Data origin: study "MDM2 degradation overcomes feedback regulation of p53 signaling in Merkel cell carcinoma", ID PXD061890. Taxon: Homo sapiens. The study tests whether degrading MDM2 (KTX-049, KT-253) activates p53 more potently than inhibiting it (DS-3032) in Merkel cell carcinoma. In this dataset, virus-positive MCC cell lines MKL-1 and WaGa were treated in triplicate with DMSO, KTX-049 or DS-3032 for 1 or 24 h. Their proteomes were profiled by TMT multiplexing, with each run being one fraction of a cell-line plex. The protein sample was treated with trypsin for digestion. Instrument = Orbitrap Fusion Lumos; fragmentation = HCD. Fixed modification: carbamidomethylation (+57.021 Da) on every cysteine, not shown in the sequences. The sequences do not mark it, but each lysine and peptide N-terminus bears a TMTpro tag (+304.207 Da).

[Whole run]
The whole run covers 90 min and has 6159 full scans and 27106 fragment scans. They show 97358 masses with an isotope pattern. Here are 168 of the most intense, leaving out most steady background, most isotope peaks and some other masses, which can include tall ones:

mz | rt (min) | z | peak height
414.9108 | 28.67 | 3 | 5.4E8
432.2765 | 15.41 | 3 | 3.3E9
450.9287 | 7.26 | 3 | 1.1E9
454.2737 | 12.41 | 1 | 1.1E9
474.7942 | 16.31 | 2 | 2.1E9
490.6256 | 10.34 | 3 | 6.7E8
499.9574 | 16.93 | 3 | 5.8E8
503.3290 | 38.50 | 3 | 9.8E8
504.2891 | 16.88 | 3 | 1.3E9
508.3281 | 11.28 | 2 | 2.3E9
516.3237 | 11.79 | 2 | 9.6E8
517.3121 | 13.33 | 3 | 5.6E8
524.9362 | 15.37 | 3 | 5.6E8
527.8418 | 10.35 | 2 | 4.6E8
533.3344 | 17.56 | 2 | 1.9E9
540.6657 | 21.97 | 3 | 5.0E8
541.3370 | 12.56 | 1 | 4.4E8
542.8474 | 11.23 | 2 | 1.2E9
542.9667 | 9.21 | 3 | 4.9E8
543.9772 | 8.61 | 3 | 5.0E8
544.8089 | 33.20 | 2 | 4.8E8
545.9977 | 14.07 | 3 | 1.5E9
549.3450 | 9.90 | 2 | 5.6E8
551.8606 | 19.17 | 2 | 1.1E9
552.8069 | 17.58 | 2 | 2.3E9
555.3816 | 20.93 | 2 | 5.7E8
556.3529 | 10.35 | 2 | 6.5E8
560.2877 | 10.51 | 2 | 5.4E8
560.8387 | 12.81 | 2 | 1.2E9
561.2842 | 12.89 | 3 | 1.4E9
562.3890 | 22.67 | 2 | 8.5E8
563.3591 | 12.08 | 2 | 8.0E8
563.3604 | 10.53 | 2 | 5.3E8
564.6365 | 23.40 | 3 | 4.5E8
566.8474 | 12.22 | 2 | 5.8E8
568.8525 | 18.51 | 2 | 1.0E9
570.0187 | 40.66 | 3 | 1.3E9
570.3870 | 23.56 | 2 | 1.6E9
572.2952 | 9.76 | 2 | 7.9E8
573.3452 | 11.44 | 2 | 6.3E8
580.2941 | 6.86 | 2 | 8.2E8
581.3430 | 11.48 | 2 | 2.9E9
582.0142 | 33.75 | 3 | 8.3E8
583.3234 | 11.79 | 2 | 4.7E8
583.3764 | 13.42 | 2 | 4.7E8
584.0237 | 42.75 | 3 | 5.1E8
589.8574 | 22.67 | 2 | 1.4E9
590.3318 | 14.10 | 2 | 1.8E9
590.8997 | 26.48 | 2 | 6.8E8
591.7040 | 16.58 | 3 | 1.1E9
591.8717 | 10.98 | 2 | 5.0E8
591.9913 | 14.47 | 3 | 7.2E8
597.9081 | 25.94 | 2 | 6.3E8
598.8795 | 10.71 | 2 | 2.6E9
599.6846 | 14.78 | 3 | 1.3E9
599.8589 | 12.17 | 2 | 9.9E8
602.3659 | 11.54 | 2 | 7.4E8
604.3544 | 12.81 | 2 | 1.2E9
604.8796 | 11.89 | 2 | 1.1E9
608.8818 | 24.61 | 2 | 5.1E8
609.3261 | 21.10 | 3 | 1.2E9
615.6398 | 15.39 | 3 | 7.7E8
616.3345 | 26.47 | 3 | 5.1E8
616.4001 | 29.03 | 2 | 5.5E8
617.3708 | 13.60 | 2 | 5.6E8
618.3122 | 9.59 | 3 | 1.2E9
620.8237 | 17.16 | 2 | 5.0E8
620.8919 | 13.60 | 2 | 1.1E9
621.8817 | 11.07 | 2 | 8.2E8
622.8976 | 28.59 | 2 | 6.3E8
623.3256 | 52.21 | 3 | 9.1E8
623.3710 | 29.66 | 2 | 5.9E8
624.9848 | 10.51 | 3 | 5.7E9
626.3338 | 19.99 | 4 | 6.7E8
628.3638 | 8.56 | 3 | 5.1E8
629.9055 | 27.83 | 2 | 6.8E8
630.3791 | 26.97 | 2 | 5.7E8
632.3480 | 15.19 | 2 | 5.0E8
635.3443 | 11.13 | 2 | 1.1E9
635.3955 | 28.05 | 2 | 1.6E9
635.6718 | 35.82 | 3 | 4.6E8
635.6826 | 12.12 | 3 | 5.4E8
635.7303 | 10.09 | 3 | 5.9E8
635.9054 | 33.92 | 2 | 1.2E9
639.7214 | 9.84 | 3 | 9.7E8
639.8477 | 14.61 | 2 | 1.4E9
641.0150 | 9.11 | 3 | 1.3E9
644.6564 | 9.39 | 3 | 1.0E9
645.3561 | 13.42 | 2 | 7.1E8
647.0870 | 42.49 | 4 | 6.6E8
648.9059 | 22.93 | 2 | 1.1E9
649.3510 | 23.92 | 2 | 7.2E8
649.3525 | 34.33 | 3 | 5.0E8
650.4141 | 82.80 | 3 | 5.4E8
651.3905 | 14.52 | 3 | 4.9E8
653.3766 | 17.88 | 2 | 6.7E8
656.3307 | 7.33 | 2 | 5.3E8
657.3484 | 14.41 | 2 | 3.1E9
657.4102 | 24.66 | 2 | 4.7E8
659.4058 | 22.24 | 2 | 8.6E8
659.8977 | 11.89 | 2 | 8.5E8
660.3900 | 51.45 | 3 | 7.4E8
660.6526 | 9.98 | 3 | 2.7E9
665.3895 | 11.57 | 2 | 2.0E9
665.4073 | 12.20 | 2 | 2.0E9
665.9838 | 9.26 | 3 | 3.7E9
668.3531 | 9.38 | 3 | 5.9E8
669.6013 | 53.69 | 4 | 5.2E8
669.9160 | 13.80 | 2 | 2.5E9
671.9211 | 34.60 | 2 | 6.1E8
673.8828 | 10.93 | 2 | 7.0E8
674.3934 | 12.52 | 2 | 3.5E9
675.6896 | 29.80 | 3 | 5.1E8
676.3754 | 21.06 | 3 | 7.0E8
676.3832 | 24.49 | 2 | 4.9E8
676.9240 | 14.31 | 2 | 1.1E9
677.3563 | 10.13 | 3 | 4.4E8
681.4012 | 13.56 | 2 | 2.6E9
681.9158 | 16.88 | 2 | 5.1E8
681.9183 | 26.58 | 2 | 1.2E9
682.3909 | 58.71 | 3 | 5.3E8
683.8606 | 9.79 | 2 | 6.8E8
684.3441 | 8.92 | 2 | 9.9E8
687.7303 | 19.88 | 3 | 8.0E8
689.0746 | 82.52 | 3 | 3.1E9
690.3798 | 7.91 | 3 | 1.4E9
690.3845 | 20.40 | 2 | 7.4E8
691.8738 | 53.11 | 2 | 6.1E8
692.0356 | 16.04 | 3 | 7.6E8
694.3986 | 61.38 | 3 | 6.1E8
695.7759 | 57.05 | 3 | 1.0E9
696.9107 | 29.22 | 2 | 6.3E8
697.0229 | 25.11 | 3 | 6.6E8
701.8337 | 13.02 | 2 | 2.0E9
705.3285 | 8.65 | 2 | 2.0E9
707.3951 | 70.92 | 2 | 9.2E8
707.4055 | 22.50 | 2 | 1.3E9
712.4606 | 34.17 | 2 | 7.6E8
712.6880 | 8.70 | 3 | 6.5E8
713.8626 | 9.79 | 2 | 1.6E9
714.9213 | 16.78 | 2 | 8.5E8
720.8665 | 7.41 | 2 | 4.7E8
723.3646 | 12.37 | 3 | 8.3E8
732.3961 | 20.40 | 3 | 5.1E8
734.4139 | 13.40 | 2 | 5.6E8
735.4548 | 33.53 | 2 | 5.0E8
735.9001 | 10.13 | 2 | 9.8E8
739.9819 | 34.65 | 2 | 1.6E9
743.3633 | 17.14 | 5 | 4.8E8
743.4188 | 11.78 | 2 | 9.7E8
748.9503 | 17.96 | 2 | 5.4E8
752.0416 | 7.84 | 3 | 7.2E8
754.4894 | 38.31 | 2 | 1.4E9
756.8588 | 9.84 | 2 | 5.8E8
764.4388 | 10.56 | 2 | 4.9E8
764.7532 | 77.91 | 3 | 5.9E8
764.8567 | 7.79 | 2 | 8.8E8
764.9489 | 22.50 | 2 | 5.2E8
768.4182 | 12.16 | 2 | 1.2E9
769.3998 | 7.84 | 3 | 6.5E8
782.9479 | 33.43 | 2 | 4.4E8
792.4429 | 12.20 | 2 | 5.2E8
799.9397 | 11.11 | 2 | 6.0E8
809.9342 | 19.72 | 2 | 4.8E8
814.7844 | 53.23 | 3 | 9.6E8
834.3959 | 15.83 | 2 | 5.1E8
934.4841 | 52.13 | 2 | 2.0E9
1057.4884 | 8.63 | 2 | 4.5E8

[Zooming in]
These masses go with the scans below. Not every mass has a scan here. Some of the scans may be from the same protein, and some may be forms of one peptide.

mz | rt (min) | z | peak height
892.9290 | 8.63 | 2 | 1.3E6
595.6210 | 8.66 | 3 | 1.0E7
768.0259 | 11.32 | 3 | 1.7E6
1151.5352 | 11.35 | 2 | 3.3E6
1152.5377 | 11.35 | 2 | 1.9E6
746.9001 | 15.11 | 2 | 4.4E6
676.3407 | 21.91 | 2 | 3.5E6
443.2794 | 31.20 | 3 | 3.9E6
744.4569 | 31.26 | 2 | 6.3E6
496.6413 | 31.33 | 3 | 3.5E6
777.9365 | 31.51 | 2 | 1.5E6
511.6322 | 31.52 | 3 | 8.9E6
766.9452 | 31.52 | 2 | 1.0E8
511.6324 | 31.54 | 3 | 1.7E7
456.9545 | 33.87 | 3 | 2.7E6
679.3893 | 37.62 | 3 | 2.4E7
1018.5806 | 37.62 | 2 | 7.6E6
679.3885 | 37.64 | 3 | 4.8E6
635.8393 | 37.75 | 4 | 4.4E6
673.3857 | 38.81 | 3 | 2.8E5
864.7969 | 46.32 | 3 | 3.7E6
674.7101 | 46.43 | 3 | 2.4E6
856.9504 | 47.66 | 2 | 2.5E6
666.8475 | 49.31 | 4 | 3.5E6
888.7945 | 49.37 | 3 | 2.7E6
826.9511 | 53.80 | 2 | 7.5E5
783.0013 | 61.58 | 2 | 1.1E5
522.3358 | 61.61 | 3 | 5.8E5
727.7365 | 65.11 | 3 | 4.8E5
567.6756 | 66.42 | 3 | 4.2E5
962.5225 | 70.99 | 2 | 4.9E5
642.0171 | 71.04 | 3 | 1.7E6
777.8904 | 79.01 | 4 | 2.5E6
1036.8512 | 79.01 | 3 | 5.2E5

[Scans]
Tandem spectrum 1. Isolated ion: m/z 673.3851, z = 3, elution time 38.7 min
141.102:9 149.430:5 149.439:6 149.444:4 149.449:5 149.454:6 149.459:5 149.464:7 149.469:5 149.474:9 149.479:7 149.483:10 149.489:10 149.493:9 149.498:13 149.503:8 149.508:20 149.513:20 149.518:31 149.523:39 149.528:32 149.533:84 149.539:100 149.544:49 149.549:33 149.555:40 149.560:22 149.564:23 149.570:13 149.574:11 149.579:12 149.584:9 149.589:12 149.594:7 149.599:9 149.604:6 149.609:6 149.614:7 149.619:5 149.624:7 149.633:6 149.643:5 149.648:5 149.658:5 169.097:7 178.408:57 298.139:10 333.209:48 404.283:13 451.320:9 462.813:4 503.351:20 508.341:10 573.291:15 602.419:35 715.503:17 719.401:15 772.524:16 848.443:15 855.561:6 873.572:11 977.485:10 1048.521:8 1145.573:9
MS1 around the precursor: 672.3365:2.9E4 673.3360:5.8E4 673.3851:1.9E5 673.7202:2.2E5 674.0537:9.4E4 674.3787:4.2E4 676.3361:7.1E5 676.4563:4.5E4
Sequences that fit:
  VVVLGTPAEED[Dehydrated]GGGK: 85%
  other: 15%
Source protein: Xaa-Arg dipeptidase (PM20D2, Q8IYS1)
Fragment ions: 451.320 is y1, 508.341 is y2, 719.401 is y5, 848.443 is y6, 977.485 is y7, 1048.521 is y8, 1145.573 is y9, 573.291 is y9++, 404.283 is b1, 503.351 is b2, 602.419 is b3, 715.503 is b4, 772.524 is b5, 873.572 is b6, 855.561 is b6-H2O

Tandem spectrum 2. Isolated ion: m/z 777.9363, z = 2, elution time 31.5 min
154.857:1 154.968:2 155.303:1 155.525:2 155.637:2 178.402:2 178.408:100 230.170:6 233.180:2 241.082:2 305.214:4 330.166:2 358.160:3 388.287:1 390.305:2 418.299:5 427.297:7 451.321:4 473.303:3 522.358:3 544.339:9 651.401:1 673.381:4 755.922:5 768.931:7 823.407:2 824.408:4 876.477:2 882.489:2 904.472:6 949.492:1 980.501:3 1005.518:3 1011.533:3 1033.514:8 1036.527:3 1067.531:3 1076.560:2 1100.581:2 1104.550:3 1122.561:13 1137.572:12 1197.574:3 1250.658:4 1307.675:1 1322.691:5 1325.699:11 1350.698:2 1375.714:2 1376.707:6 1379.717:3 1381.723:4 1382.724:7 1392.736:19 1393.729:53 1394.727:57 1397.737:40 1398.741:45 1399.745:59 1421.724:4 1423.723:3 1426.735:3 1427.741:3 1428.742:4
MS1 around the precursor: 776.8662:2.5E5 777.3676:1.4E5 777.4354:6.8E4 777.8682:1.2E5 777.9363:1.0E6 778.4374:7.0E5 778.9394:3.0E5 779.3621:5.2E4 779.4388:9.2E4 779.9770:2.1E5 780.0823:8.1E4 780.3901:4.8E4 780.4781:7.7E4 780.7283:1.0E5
Sequences that fit:
  ITSFEEAK with a sodium ion in place of a proton (+21.982 Da); the site is not settled: 40%
  other: 60%
Source protein: Protein phosphatase 3 catalytic subunit alpha (PPP3CA, Q08209), if the peptide is right
Fragment ions: 451.321 is y1, 522.358 is y2, 651.401 is y3, 949.492 is y5, 1036.527 is y6, 1137.572 is y7, 418.299 is b1, 904.472 is b5, 1033.514 is b6, 1104.550 is b7, 390.305 is a1, 876.477 is a5, 1005.518 is a6, 1076.560 is a7, 768.931 is p-H2O++, 305.214 is intact tag

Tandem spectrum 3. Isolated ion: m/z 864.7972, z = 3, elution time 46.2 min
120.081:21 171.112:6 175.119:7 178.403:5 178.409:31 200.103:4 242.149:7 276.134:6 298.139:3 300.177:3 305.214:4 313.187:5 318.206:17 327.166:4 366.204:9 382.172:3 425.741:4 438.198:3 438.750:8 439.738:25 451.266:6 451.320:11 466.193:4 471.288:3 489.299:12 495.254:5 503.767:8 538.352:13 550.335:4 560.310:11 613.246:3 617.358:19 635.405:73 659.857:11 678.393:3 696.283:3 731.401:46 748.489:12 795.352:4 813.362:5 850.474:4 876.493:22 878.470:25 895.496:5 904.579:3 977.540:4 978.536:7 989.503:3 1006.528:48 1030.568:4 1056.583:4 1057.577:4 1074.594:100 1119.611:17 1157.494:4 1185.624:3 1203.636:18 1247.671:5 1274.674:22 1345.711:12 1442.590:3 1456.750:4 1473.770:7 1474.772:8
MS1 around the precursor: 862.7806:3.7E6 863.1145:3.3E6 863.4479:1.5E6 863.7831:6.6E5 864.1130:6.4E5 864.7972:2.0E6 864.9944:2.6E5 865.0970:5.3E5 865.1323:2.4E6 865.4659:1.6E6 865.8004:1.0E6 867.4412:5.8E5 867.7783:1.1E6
Sequences that fit:
  PSQNFQIQAAEPTPTQVYIR: 99%
Source protein: Transcription factor Sp2 (SP2, Q02086)
Fragment ions: 175.119 is y1, 451.266 is y3, 550.335 is y4, 678.393 is y5, 876.493 is y7, 438.750 is y7++, 977.540 is y8, 1074.594 is y9, 1203.636 is y10, 1274.674 is y11, 1345.711 is y12, 1473.770 is y13, 489.299 is b2, 617.358 is b3, 731.401 is b4, 878.470 is b5, 1006.528 is b6, 1119.611 is b7, 1247.671 is b8, 1056.583 is y9-H2O, 1057.577 is y9-NH3, 1185.624 is y10-H2O, 1456.750 is y13-NH3, 471.288 is b2-H2O, 989.503 is b6-NH3, 850.474 is a5, 978.536 is a6, 200.103 is QA internal, 242.149 is QI internal, 276.134 is FQ internal, 298.139 is AEP internal, 313.187 is IQA internal, 327.166 is PTQ internal, 120.081 is Imm-F, 305.214 is intact tag, 1474.772 is y13 13C

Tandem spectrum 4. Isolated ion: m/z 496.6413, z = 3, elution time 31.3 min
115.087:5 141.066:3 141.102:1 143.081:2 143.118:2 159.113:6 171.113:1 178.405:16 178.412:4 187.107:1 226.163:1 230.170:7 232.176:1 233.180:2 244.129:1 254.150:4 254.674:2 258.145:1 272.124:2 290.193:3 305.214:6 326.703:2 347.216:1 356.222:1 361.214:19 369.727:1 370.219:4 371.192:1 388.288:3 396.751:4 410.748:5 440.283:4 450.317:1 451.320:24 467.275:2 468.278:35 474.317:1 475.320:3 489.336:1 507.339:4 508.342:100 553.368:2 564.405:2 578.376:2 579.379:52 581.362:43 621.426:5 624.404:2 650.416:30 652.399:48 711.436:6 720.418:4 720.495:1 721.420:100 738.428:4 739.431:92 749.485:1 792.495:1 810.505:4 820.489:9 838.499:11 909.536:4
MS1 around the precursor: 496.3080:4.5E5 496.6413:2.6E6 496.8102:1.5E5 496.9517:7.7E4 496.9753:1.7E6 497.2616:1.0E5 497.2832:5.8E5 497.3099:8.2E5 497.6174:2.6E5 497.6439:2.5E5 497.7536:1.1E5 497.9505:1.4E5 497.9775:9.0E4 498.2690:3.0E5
Sequences that fit:
  YLASVAAGK: 99%
Source protein: DNA topoisomerase 2-binding protein 1 (TOPBP1, Q92547)
Fragment ions: 451.320 is y1, 226.163 is y1++, 508.342 is y2, 254.674 is y2++, 579.379 is y3, 290.193 is y3++, 650.416 is y4, 749.485 is y5, 468.278 is b1, 581.362 is b2, 652.399 is b3, 739.431 is b4, 838.499 is b5, 909.536 is b6, 721.420 is b4-H2O, 820.489 is b5-H2O, 440.283 is a1, 553.368 is a2, 624.404 is a3, 711.436 is a4, 810.505 is a5, 115.087 is AA-CO internal, 143.081 is AA internal, 143.118 is VA-CO internal, 159.113 is SV-CO internal, 171.113 is VA internal, 187.107 is SV internal, 258.145 is ASV internal, 305.214 is intact tag

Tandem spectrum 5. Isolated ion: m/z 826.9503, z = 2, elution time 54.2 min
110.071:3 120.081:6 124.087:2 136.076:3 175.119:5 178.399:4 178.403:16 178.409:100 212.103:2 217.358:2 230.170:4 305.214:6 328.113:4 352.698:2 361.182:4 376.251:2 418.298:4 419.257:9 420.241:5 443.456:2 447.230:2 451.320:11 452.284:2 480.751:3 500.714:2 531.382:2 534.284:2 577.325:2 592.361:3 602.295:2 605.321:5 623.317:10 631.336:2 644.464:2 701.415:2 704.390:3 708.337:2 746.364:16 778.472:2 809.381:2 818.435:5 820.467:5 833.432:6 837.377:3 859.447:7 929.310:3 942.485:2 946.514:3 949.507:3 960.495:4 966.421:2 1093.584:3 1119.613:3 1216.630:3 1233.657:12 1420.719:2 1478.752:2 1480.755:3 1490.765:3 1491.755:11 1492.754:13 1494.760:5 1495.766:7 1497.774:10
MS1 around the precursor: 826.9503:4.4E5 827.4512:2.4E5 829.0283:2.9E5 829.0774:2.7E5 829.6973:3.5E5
Sequences that fit:
  DNAVEIFLTNGR: 99%
Source protein: Lysosomal-trafficking regulator (LYST, Q99698)
Fragment ions: 175.119 is y1, 447.230 is y4, 820.467 is y7, 949.507 is y8, 1119.613 is y10, 1233.657 is y11, 420.241 is b1, 534.284 is b2, 605.321 is b3, 704.390 is b4, 833.432 is b5, 946.514 is b6, 1093.584 is b7, 1216.630 is y11-NH3, 577.325 is a3, 818.435 is p-NH3++, 120.081 is Imm-F, 305.214 is intact tag

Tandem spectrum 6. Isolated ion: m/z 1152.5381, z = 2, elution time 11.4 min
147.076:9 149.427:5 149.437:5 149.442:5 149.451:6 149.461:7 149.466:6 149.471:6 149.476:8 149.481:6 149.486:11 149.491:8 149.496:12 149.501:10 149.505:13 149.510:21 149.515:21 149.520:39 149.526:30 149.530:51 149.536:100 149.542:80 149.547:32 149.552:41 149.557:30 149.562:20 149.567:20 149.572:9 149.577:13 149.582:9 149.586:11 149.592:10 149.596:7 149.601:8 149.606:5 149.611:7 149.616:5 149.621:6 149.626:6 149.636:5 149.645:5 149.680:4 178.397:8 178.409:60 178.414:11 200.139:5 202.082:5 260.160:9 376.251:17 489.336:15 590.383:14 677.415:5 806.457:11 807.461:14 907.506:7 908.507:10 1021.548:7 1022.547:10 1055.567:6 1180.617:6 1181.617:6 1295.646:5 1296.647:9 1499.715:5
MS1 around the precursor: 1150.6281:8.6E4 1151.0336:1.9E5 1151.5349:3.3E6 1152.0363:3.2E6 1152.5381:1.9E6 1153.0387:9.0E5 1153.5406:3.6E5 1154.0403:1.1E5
Sequences that fit:
  ALTSETN[Deamidated]GTDSNGSNSSNIQ as its M+2 isotope: 65%
  ALTSETNGTDSN[Deamidated]GSNSSNIQ as its M+2 isotope: 15%
  other: 20%
Source protein: Protein phosphatase 3 catalytic subunit alpha (PPP3CA, Q08209), if the peptide is right
Fragment ions (best match): 147.076 is y1, 260.160 is y2, 376.251 is b1, 489.336 is b2, 590.383 is b3, 677.415 is b4, 806.457 is b5, 907.506 is b6, 807.461 is b5 13C, 908.507 is b6 13C

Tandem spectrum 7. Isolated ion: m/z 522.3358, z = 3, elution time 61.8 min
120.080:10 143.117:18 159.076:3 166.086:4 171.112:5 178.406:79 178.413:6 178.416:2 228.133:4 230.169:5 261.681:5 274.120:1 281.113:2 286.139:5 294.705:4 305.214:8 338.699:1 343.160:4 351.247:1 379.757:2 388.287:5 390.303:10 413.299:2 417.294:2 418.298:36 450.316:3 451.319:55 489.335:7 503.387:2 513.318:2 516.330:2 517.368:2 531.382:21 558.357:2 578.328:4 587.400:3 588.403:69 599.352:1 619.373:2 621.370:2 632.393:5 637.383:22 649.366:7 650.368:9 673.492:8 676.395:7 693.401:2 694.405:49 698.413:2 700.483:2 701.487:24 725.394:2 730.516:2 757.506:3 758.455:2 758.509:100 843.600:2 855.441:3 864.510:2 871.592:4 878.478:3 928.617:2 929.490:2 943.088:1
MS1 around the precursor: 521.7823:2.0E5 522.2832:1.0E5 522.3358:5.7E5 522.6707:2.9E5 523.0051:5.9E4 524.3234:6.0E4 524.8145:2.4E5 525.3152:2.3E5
Sequences that fit:
  LIGLGLGDAK: 99%
Source protein: Diphthine methyl ester synthase (DPH5, Q9H2P9)
Fragment ions: 451.319 is y1, 261.681 is y2++, 637.383 is y3, 694.405 is y4, 864.510 is y6, 418.298 is b1, 531.382 is b2, 588.403 is b3, 701.487 is b4, 758.509 is b5, 871.592 is b6, 928.617 is b7, 619.373 is y3-H2O, 676.395 is y4-H2O, 338.699 is y4-H2O++, 390.303 is a1, 503.387 is a2, 673.492 is a4, 730.516 is a5, 843.600 is a6, 516.330 is p-H2O+++, 143.117 is IG-CO internal, 171.112 is IG internal, 228.133 is GLG internal, 286.139 is LGD internal, 343.160 is GLGD internal, 305.214 is intact tag

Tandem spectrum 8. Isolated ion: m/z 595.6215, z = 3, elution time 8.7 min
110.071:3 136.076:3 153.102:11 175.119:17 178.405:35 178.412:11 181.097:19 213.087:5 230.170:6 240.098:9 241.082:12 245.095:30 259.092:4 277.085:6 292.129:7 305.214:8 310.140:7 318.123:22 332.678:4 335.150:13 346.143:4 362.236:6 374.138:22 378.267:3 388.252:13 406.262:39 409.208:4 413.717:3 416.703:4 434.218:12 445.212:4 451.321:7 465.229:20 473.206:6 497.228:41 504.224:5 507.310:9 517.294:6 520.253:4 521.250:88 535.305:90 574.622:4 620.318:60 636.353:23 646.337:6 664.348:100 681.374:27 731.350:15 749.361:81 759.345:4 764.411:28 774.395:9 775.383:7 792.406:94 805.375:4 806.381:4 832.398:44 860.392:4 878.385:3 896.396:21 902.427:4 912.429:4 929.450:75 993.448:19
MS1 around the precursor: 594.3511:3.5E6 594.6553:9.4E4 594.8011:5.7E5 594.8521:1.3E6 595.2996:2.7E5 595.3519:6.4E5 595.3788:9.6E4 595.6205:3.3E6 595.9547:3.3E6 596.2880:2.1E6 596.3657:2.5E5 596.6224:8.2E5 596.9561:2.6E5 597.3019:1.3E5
Sequences that fit:
  TEEQPM[Oxidation]EVSVCR: 99%
Source protein: Condensin-2 complex subunit H2 (NCAPH2, Q6IBW4)
Fragment ions: 175.119 is y1, 335.150 is y2, 434.218 is y3, 521.250 is y4, 620.318 is y5, 749.361 is y6, 896.396 is y7, 993.448 is y8, 497.228 is y8++, 406.262 is b1, 535.305 is b2, 664.348 is b3, 792.406 is b4, 318.123 is y2-NH3, 504.224 is y4-NH3, 731.350 is y6-H2O, 832.398 is y7-CH4SO, 878.385 is y7-H2O, 929.450 is y8-CH4SO, 465.229 is y8-CH4SO++, 517.294 is b2-H2O, 646.337 is b3-H2O, 774.395 is b4-H2O, 775.383 is b4-NH3, 378.267 is a1, 507.310 is a2, 636.353 is a3, 764.411 is a4, 241.082 is EE-H2O internal, 245.095 is PM[Oxidation] internal, 259.092 is EE internal, 277.085 is M[Oxidation]E internal, 374.138 is PM[Oxidation]E internal, 473.206 is PM[Oxidation]EV internal, 305.214 is intact tag

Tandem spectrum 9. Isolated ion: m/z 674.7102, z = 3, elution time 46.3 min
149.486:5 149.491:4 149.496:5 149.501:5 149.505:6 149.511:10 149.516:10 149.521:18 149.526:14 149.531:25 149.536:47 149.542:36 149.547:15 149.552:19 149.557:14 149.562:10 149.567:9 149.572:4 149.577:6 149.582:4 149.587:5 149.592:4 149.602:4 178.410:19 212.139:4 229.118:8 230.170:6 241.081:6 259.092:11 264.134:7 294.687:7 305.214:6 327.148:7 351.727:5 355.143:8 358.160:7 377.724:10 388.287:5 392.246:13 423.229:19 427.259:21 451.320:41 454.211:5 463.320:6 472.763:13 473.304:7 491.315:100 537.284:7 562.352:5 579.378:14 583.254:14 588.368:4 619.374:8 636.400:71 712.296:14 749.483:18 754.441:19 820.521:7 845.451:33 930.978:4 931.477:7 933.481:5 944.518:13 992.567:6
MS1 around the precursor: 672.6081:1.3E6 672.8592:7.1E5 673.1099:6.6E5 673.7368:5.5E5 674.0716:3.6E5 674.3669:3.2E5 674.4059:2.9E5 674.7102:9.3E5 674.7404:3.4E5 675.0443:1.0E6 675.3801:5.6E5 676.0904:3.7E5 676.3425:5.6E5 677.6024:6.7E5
Sequences that fit:
  SVPPCVEEALGQK: 99%
Source protein: Condensin-2 complex subunit H2 (NCAPH2, Q6IBW4)
Fragment ions: 451.320 is y1, 579.378 is y2, 636.400 is y3, 749.483 is y4, 820.521 is y5, 392.246 is b1, 491.315 is b2, 588.368 is b3, 845.451 is b5, 944.518 is b6, 562.352 is y2-NH3, 619.374 is y3-NH3, 473.304 is b2-H2O, 463.320 is a2, 355.143 is PPC internal, 358.160 is VEE internal, 454.211 is VPPC internal, 583.254 is PPCVE internal, 712.296 is PPCVEE internal, 305.214 is intact tag

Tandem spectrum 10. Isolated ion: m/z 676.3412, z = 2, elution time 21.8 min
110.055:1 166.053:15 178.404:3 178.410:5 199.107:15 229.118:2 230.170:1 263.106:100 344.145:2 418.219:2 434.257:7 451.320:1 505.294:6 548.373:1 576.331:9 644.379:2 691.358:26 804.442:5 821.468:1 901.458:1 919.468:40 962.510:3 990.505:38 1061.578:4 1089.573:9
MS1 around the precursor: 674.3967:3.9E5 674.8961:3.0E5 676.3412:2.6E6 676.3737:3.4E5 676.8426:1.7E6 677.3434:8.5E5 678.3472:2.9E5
Sequences that fit:
  EAADLDAVPM[Oxidation]: 99%
Source protein: Condensin-2 complex subunit H2 (NCAPH2, Q6IBW4)
Fragment ions: 166.053 is y1, 263.106 is y2, 434.257 is b1, 505.294 is b2, 576.331 is b3, 691.358 is b4, 804.442 is b5, 919.468 is b6, 990.505 is b7, 1089.573 is b8, 199.107 is y2-CH4SO, 901.458 is b6-H2O, 962.510 is a7, 1061.578 is a8, 229.118 is DL internal, 344.145 is DLD internal

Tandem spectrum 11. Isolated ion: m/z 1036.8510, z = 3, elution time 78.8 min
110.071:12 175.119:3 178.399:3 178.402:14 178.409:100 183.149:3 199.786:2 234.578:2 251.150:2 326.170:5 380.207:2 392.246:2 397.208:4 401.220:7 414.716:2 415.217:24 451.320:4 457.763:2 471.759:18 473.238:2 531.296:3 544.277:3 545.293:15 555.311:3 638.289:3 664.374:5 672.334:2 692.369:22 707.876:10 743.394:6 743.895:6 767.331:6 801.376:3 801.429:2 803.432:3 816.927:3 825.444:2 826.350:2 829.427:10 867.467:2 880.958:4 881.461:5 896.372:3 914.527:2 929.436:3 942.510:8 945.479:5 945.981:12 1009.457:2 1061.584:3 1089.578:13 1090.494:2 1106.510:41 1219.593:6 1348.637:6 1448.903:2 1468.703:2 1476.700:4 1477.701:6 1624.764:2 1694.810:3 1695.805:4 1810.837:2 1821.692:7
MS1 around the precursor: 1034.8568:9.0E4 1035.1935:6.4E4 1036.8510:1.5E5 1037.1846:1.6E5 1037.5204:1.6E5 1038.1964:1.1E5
Sequences that fit:
  SYHHLFPLDAFQEIPLEEYNGER: 99%
Source protein: General transcription factor IIH subunit 2-like protein (GTF2H2C, Q6P1K8) (or a close relative)
Fragment ions: 175.119 is y1, 638.289 is y5, 767.331 is y6, 896.372 is y7, 1009.457 is y8, 1106.510 is y9, 1219.593 is y10, 1348.637 is y11, 1476.700 is y12, 1694.810 is y14, 392.246 is b1, 555.311 is b2, 692.369 is b3, 829.427 is b4, 415.217 is b4++, 942.510 is b5, 471.759 is b5++, 1089.578 is b6, 545.293 is b6++, 707.876 is b9++, 743.394 is b10++, 816.927 is b11++, 880.958 is b12++, 945.479 is b13++, 664.374 is a3, 801.429 is a4, 1061.584 is a6, 251.150 is HL internal, 326.170 is PLD internal, 397.208 is PLDA internal, 473.238 is FPLD internal, 544.277 is PLDAF internal, 672.334 is PLDAFQ internal, 110.071 is Imm-H, 743.895 is b10++ 13C, 881.461 is b12++ 13C, 1477.701 is y12 13C, 1695.805 is y14 13C

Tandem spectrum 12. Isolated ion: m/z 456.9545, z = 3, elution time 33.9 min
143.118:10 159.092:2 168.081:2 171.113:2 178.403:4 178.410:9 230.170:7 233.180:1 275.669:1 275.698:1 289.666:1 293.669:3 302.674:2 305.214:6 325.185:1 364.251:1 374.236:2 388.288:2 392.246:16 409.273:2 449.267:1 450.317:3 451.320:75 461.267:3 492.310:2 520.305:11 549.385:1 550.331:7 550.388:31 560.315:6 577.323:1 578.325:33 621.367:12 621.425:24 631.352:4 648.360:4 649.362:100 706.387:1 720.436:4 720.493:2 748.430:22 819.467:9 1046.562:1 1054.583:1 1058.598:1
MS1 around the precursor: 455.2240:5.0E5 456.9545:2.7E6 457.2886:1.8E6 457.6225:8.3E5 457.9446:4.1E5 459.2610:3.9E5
Sequences that fit:
  LACGLVK: 70%
  LCAGLVK: 5%
  other: 25%
Source protein: Calpain-5 (CAPN5, O15484), if the peptide is right
Fragment ions (best match): 451.320 is y1, 550.388 is y2, 275.698 is y2++, 720.493 is y4, 649.362 is b3, 706.387 is b4, 819.467 is b5, 631.352 is b3-H2O, 621.367 is a3, 143.118 is GL-CO internal, 171.113 is GL internal, 305.214 is intact tag

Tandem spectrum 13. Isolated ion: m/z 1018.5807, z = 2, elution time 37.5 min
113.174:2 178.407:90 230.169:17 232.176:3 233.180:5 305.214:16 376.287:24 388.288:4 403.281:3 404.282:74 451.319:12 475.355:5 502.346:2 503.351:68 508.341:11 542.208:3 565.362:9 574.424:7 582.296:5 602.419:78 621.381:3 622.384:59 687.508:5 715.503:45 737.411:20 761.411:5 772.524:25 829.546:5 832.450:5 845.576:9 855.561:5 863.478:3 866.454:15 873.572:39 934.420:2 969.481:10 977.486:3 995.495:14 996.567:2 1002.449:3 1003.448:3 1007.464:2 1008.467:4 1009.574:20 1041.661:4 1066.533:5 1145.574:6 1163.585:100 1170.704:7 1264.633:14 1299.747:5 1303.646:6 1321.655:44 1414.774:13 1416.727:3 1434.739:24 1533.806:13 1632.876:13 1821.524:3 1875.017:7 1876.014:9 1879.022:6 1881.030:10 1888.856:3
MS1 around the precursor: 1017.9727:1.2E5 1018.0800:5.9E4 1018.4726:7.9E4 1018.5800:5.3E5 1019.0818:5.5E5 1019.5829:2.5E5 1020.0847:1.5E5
Relative to scan 1, this peptide measures about 18.01 Da heavier. Shared peaks include that scan's b1, b2, b3, b4, b5, b6, y1 and y2. Shifted by that mass: scan 1's y5 to 737.411, y6 to 866.454, y7 to 995.495, y8 to 1066.533, y9 to 1163.585.
Sequences that fit:
  VVVLGTPAEEDGGGK: 99%
Source protein: Xaa-Arg dipeptidase (PM20D2, Q8IYS1)
Fragment ions: 451.319 is y1, 508.341 is y2, 565.362 is y3, 622.384 is y4, 737.411 is y5, 866.454 is y6, 995.495 is y7, 1066.533 is y8, 1163.585 is y9, 582.296 is y9++, 1264.633 is y10, 1321.655 is y11, 1434.739 is y12, 1533.806 is y13, 1632.876 is y14, 404.282 is b1, 503.351 is b2, 602.419 is b3, 715.503 is b4, 772.524 is b5, 873.572 is b6, 1041.661 is b8, 1170.704 is b9, 1299.747 is b10, 1414.774 is b11, 977.486 is y7-H2O, 1145.574 is y9-H2O, 1303.646 is y11-H2O, 1416.727 is y12-H2O, 855.561 is b6-H2O, 376.287 is a1, 475.355 is a2, 574.424 is a3, 687.508 is a4, 845.576 is a6, 1009.574 is p-H2O++, 542.208 is PAEED internal, 305.214 is intact tag

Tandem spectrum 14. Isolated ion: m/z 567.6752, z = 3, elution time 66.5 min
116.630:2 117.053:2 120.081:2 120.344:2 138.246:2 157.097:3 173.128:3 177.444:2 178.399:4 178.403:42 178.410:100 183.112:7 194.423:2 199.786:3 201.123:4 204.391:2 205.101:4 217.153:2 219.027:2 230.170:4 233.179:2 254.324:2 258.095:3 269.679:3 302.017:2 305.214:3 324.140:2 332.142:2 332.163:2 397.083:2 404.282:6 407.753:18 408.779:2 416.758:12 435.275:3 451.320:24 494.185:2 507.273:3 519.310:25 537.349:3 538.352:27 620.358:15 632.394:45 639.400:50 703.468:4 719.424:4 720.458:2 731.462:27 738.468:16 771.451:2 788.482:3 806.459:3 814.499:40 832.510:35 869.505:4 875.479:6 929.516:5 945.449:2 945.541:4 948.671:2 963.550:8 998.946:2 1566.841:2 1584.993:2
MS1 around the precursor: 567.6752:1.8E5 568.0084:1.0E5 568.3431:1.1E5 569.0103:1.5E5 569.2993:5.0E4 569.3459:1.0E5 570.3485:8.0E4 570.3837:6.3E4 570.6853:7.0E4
Sequences that fit:
  VDLVTMVTSK: 99%
Source protein: Glutamine-dependent NAD(+) synthetase (NADSYN1, Q6IA69)
Fragment ions: 451.320 is y1, 538.352 is y2, 269.679 is y2++, 639.400 is y3, 738.468 is y4, 869.505 is y5, 404.282 is b1, 519.310 is b2, 632.394 is b3, 731.462 is b4, 832.510 is b5, 963.550 is b6, 720.458 is y4-H2O, 814.499 is b5-H2O, 945.541 is b6-H2O, 703.468 is a4, 173.128 is VT-CO internal, 183.112 is VT-H2O internal, 201.123 is VT internal, 332.163 is VTM internal, 305.214 is intact tag

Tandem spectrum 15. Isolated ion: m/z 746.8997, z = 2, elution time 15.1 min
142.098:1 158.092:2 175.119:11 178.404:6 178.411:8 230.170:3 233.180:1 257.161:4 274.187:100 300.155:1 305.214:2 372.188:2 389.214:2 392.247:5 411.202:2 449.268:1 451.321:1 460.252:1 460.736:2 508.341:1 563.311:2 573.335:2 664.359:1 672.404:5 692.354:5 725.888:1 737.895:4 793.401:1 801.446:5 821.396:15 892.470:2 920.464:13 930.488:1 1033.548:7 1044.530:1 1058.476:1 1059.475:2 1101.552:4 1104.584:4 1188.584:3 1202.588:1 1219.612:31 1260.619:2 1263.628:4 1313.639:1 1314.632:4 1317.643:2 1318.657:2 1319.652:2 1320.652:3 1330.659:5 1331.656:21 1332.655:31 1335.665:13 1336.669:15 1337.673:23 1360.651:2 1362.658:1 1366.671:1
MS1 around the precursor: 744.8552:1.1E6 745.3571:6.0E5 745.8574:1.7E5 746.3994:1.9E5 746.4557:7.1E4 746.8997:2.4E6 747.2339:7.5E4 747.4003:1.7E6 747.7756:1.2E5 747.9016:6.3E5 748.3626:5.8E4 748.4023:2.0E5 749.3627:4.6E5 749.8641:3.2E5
Sequences that fit:
  SGNEEVLADVR: 99%
Source protein: Glutamine-dependent NAD(+) synthetase (NADSYN1, Q6IA69)
Fragment ions: 175.119 is y1, 274.187 is y2, 389.214 is y3, 460.252 is y4, 573.335 is y5, 672.404 is y6, 801.446 is y7, 930.488 is y8, 1044.530 is y9, 1101.552 is y10, 392.247 is b1, 449.268 is b2, 563.311 is b3, 692.354 is b4, 821.396 is b5, 920.464 is b6, 1033.548 is b7, 1104.584 is b8, 1219.612 is b9, 158.092 is y1-NH3, 257.161 is y2-NH3, 372.188 is y3-NH3, 1202.588 is b9-NH3, 664.359 is a4, 793.401 is a5, 892.470 is a6, 737.895 is p-H2O++, 300.155 is LAD internal, 305.214 is intact tag

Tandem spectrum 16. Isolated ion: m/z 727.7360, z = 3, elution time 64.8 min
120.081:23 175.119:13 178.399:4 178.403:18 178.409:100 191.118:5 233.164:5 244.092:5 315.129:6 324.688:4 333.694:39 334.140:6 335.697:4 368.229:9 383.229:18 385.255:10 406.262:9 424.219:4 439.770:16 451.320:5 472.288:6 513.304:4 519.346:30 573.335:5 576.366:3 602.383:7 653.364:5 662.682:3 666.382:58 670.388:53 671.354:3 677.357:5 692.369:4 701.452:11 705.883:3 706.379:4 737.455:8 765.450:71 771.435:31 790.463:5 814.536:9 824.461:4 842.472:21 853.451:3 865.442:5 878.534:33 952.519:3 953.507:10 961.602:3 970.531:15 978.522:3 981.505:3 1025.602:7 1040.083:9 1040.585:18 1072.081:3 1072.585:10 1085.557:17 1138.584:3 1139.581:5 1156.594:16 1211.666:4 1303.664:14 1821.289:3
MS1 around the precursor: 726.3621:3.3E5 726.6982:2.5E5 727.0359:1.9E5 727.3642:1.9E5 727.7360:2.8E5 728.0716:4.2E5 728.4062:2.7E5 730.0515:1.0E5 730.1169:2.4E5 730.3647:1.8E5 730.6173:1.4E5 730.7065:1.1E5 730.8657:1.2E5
Sequences that fit:
  TIM[Oxidation]VLFADQATPTSPIR: 99%
Source protein: Filamin-A (FLNA, P21333)
Fragment ions: 175.119 is y1, 385.255 is y3, 472.288 is y4, 573.335 is y5, 670.388 is y6, 335.697 is y6++, 771.435 is y7, 842.472 is y8, 970.531 is y9, 1085.557 is y10, 1156.594 is y11, 1303.664 is y12, 406.262 is b1, 519.346 is b2, 666.382 is b3, 765.450 is b4, 878.534 is b5, 1025.602 is b6, 1211.666 is b8, 368.229 is y3-NH3, 653.364 is y6-NH3, 824.461 is y8-H2O, 952.519 is y9-H2O, 953.507 is y9-NH3, 1138.584 is y11-H2O, 602.383 is b3-CH4SO, 701.452 is b4-CH4SO, 814.536 is b5-CH4SO, 961.602 is b6-CH4SO, 737.455 is a4, 244.092 is DQ internal, 315.129 is ADQ internal, 334.140 is FAD internal, 120.081 is Imm-F

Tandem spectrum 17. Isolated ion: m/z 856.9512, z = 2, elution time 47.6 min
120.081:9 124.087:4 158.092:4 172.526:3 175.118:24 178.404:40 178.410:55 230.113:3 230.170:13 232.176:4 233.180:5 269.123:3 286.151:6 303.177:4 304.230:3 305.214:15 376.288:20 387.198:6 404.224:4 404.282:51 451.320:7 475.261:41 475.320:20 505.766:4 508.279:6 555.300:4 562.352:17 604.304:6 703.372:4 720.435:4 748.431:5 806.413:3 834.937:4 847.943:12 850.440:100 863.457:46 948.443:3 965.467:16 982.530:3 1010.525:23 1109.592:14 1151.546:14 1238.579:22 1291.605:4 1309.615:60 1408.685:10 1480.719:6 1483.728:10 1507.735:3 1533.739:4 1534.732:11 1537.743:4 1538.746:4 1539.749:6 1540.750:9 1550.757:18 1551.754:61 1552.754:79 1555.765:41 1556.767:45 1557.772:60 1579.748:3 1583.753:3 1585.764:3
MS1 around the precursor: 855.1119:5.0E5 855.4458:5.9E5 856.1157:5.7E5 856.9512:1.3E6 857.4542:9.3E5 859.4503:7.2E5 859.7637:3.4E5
Sequences that fit:
  VASWDFVEATQR: 99%
Source protein: Mediator of RNA polymerase II transcription subunit 13 (MED13, Q9UHV7)
Fragment ions: 175.118 is y1, 303.177 is y2, 404.224 is y3, 475.261 is y4, 604.304 is y5, 703.372 is y6, 850.440 is y7, 965.467 is y8, 1151.546 is y9, 1238.579 is y10, 1309.615 is y11, 404.282 is b1, 475.320 is b2, 562.352 is b3, 748.431 is b4, 863.457 is b5, 1010.525 is b6, 1109.592 is b7, 158.092 is y1-NH3, 286.151 is y2-NH3, 387.198 is y3-NH3, 948.443 is y8-NH3, 1291.605 is y11-H2O, 376.288 is a1, 720.435 is a4, 982.530 is a6, 847.943 is p-H2O++, 230.113 is TQ internal, 120.081 is Imm-F, 305.214 is intact tag

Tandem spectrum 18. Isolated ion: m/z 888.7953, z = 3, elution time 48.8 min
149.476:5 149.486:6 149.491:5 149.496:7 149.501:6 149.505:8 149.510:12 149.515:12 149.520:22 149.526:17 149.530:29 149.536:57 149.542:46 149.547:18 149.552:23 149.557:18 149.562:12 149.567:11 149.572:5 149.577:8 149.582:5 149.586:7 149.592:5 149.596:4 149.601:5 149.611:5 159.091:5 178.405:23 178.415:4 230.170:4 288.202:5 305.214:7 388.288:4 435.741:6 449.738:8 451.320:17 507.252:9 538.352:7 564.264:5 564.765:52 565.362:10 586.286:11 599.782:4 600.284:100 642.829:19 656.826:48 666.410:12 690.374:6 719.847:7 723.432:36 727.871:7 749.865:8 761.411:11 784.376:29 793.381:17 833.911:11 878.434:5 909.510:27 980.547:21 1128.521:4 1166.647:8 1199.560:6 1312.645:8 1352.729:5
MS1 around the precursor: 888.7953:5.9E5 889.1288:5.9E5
Sequences that fit:
  QEQAHDDAIWSVAWGTNK: 99%
Source protein: Superkiller complex protein 8 (SKIC8, Q9GZS3)
Fragment ions: 451.320 is y1, 565.362 is y2, 666.410 is y3, 723.432 is y4, 909.510 is y5, 980.547 is y6, 1166.647 is y8, 1352.729 is y9, 690.374 is b3, 761.411 is b4, 449.738 is b5++, 507.252 is b6++, 1128.521 is b7, 564.765 is b7++, 1199.560 is b8, 600.284 is b8++, 1312.645 is b9, 656.826 is b9++, 749.865 is b10++, 793.381 is b11++, 878.434 is b13++, 784.376 is b11-H2O++, 833.911 is b12-H2O++, 159.091 is Imm-W, 305.214 is intact tag

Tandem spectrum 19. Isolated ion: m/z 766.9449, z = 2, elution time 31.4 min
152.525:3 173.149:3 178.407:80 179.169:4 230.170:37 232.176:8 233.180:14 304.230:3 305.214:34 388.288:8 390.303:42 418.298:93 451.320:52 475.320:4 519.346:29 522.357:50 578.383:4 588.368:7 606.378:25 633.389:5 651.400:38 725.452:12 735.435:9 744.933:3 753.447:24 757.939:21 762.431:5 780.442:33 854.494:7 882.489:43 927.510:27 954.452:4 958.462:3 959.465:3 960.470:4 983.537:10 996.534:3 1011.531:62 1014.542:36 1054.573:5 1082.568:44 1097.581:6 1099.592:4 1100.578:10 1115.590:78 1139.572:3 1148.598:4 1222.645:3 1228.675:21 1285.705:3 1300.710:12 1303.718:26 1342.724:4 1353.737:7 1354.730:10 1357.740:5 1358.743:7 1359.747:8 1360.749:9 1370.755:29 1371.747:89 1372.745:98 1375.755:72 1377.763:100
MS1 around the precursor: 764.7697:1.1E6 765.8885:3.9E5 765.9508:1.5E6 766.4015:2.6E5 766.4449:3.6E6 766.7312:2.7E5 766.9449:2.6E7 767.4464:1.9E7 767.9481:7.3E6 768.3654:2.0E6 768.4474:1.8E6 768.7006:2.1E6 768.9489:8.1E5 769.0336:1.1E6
Sequences that fit:
  ITSFEEAK: 99%
Source protein: Protein phosphatase 3 catalytic subunit alpha (PPP3CA, Q08209)
Fragment ions: 451.320 is y1, 522.357 is y2, 651.400 is y3, 780.442 is y4, 927.510 is y5, 1014.542 is y6, 1115.590 is y7, 418.298 is b1, 519.346 is b2, 606.378 is b3, 753.447 is b4, 882.489 is b5, 1011.531 is b6, 1082.568 is b7, 633.389 is y3-H2O, 762.431 is y4-H2O, 996.534 is y6-H2O, 1097.581 is y7-H2O, 588.368 is b3-H2O, 735.435 is b4-H2O, 390.303 is a1, 578.383 is a3, 725.452 is a4, 854.494 is a5, 983.537 is a6, 1054.573 is a7, 757.939 is p-H2O++, 305.214 is intact tag

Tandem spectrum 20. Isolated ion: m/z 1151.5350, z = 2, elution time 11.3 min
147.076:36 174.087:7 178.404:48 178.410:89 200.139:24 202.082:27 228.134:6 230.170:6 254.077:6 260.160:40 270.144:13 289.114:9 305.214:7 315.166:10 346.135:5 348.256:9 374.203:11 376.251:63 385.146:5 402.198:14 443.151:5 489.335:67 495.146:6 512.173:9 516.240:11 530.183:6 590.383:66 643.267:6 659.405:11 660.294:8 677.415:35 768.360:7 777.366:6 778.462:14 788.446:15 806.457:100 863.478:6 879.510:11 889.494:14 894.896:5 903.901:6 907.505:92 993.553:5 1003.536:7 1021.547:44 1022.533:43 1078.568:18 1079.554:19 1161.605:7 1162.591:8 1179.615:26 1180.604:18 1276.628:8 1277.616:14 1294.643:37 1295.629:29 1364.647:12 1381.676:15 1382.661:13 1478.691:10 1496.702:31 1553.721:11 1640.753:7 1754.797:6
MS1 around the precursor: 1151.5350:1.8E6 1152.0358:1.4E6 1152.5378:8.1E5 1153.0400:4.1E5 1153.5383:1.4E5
Sequences that fit:
  ALTSETNGTDSN[Deamidated]GSNSSNIQ: 85%
  other: 15%
Source protein: Protein phosphatase 3 catalytic subunit alpha (PPP3CA, Q08209)
Fragment ions: 147.076 is y1, 260.160 is y2, 374.203 is y3, 376.251 is b1, 489.335 is b2, 590.383 is b3, 677.415 is b4, 806.457 is b5, 907.505 is b6, 1021.547 is b7, 1078.568 is b8, 1179.615 is b9, 1294.643 is b10, 1381.676 is b11, 1496.702 is b12, 1553.721 is b13, 1640.753 is b14, 1754.797 is b15, 659.405 is b4-H2O, 788.446 is b5-H2O, 889.494 is b6-H2O, 1003.536 is b7-H2O, 1161.605 is b9-H2O, 1162.591 is b9-NH3, 1276.628 is b10-H2O, 1277.616 is b10-NH3, 1364.647 is b11-NH3, 1478.691 is b12-H2O, 348.256 is a1, 778.462 is a5, 879.510 is a6, 993.553 is a7, 174.087 is SN-CO internal, 200.139 is NI-CO internal, 202.082 is SN internal, 228.134 is NI internal, 289.114 is SNS internal, 315.166 is SNI internal, 346.135 is GSNS internal, 402.198 is SSNI internal, 305.214 is intact tag

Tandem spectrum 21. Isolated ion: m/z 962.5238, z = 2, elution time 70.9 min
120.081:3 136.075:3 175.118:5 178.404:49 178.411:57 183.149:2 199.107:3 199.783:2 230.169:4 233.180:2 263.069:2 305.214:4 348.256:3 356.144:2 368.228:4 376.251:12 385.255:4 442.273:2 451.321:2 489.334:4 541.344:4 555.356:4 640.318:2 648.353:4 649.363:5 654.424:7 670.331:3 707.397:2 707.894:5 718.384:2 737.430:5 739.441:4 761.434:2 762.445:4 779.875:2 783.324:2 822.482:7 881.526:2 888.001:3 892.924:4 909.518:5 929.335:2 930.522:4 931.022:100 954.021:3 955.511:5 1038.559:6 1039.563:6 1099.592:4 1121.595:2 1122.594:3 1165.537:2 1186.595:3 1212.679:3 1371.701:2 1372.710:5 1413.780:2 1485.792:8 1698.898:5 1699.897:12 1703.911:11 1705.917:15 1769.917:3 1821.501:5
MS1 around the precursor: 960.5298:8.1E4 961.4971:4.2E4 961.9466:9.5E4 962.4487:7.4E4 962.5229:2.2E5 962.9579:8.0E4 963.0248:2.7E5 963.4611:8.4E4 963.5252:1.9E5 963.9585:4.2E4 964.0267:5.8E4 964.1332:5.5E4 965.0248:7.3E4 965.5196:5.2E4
Sequences that fit:
  ALCLFEM[Oxidation]PTGVPLR: 90%
Source protein: Diamine oxidase [copper-containing] (AOC1, P19801)
Fragment ions: 175.118 is y1, 385.255 is y3, 541.344 is y5, 739.441 is y7, 376.251 is b1, 489.334 is b2, 649.363 is b3, 762.445 is b4, 909.518 is b5, 1038.559 is b6, 368.228 is y3-NH3, 822.482 is y8-CH4SO, 1371.701 is y12-CH4SO, 1121.595 is b7-CH4SO, 348.256 is a1, 881.526 is a5, 930.522 is p-CH4SO++, 120.081 is Imm-F, 305.214 is intact tag, 1039.563 is b6 13C, 1122.594 is b7-CH4SO 13C

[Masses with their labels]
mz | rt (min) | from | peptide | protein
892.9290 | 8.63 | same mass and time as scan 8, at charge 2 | TEEQPM[Oxidation]EVSVCR | NCAPH2
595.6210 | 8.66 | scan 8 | TEEQPM[Oxidation]EVSVCR | NCAPH2
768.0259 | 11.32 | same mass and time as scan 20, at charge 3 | ALTSETNGTDSN[Deamidated]GSNSSNIQ | PPP3CA
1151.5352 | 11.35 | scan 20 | ALTSETNGTDSN[Deamidated]GSNSSNIQ | PPP3CA
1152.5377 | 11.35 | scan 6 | ALTSETN[Deamidated]GTDSNGSNSSNIQ as its M+2 isotope (uncertain) | PPP3CA, if the peptide is right
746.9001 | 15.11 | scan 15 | SGNEEVLADVR | NADSYN1
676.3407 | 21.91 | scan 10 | EAADLDAVPM[Oxidation] | NCAPH2
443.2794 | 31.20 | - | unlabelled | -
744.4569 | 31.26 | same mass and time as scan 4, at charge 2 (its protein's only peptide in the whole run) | YLASVAAGK | TOPBP1 (rests on one peptide)
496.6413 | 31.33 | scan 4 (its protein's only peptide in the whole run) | YLASVAAGK | TOPBP1 (rests on one peptide)
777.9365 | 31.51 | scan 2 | ITSFEEAK + a sodium ion in place of a proton (+21.982 Da) (site open) (only a guess) | PPP3CA, if the peptide is right
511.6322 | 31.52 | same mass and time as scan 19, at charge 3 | ITSFEEAK | PPP3CA
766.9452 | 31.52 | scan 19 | ITSFEEAK | PPP3CA
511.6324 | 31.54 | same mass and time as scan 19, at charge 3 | ITSFEEAK | PPP3CA
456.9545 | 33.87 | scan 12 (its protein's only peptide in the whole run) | LACGLVK (uncertain) | CAPN5, if the peptide is right (rests on one peptide)
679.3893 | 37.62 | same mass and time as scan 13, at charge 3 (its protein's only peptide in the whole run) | VVVLGTPAEEDGGGK | PM20D2 (rests on one peptide)
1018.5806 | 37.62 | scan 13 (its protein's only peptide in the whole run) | VVVLGTPAEEDGGGK | PM20D2 (rests on one peptide)
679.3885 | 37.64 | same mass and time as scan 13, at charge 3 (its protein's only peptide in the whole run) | VVVLGTPAEEDGGGK | PM20D2 (rests on one peptide)
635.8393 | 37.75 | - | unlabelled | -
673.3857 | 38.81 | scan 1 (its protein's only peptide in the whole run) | VVVLGTPAEED[Dehydrated]GGGK | PM20D2 (rests on one peptide)
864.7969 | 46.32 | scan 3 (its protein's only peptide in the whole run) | PSQNFQIQAAEPTPTQVYIR | SP2 (rests on one peptide)
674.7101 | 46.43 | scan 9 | SVPPCVEEALGQK | NCAPH2
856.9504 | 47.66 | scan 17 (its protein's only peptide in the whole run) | VASWDFVEATQR | MED13 (rests on one peptide)
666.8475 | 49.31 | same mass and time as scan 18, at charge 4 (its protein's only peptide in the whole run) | QEQAHDDAIWSVAWGTNK | SKIC8 (rests on one peptide)
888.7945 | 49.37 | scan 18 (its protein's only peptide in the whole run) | QEQAHDDAIWSVAWGTNK | SKIC8 (rests on one peptide)
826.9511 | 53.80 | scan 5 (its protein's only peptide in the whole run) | DNAVEIFLTNGR | LYST (rests on one peptide)
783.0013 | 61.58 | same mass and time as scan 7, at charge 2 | LIGLGLGDAK | DPH5
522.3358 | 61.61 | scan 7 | LIGLGLGDAK | DPH5
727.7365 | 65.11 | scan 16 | TIM[Oxidation]VLFADQATPTSPIR | FLNA
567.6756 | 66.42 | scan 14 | VDLVTMVTSK | NADSYN1
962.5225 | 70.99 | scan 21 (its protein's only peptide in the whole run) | ALCLFEM[Oxidation]PTGVPLR | AOC1 (rests on one peptide)
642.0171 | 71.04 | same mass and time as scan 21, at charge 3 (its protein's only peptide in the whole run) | ALCLFEM[Oxidation]PTGVPLR | AOC1 (rests on one peptide)
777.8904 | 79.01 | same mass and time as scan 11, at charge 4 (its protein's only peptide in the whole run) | SYHHLFPLDAFQEIPLEEYNGER | GTF2H2C (or a close relative) (rests on one peptide)
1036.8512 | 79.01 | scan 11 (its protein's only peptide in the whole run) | SYHHLFPLDAFQEIPLEEYNGER | GTF2H2C (or a close relative) (rests on one peptide)

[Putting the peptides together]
- Scans 8, 9 and 10: 3 peptides of Condensin-2 complex subunit H2 (NCAPH2, Q6IBW4). These scans cover residues 220-231, 338-350 and 454-463 of its 605 residues.
- Scans 14 and 15: 2 peptides of Glutamine-dependent NAD(+) synthetase (NADSYN1, Q6IA69). These scans cover residues 213-222 and 382-392 of its 706 residues.
- Scans 19 and 20: 2 peptides of Protein phosphatase 3 catalytic subunit alpha (PPP3CA, Q08209). These scans cover residues 467-474 and 502-521 of its 521 residues. Scans 2 and 6 may belong here too.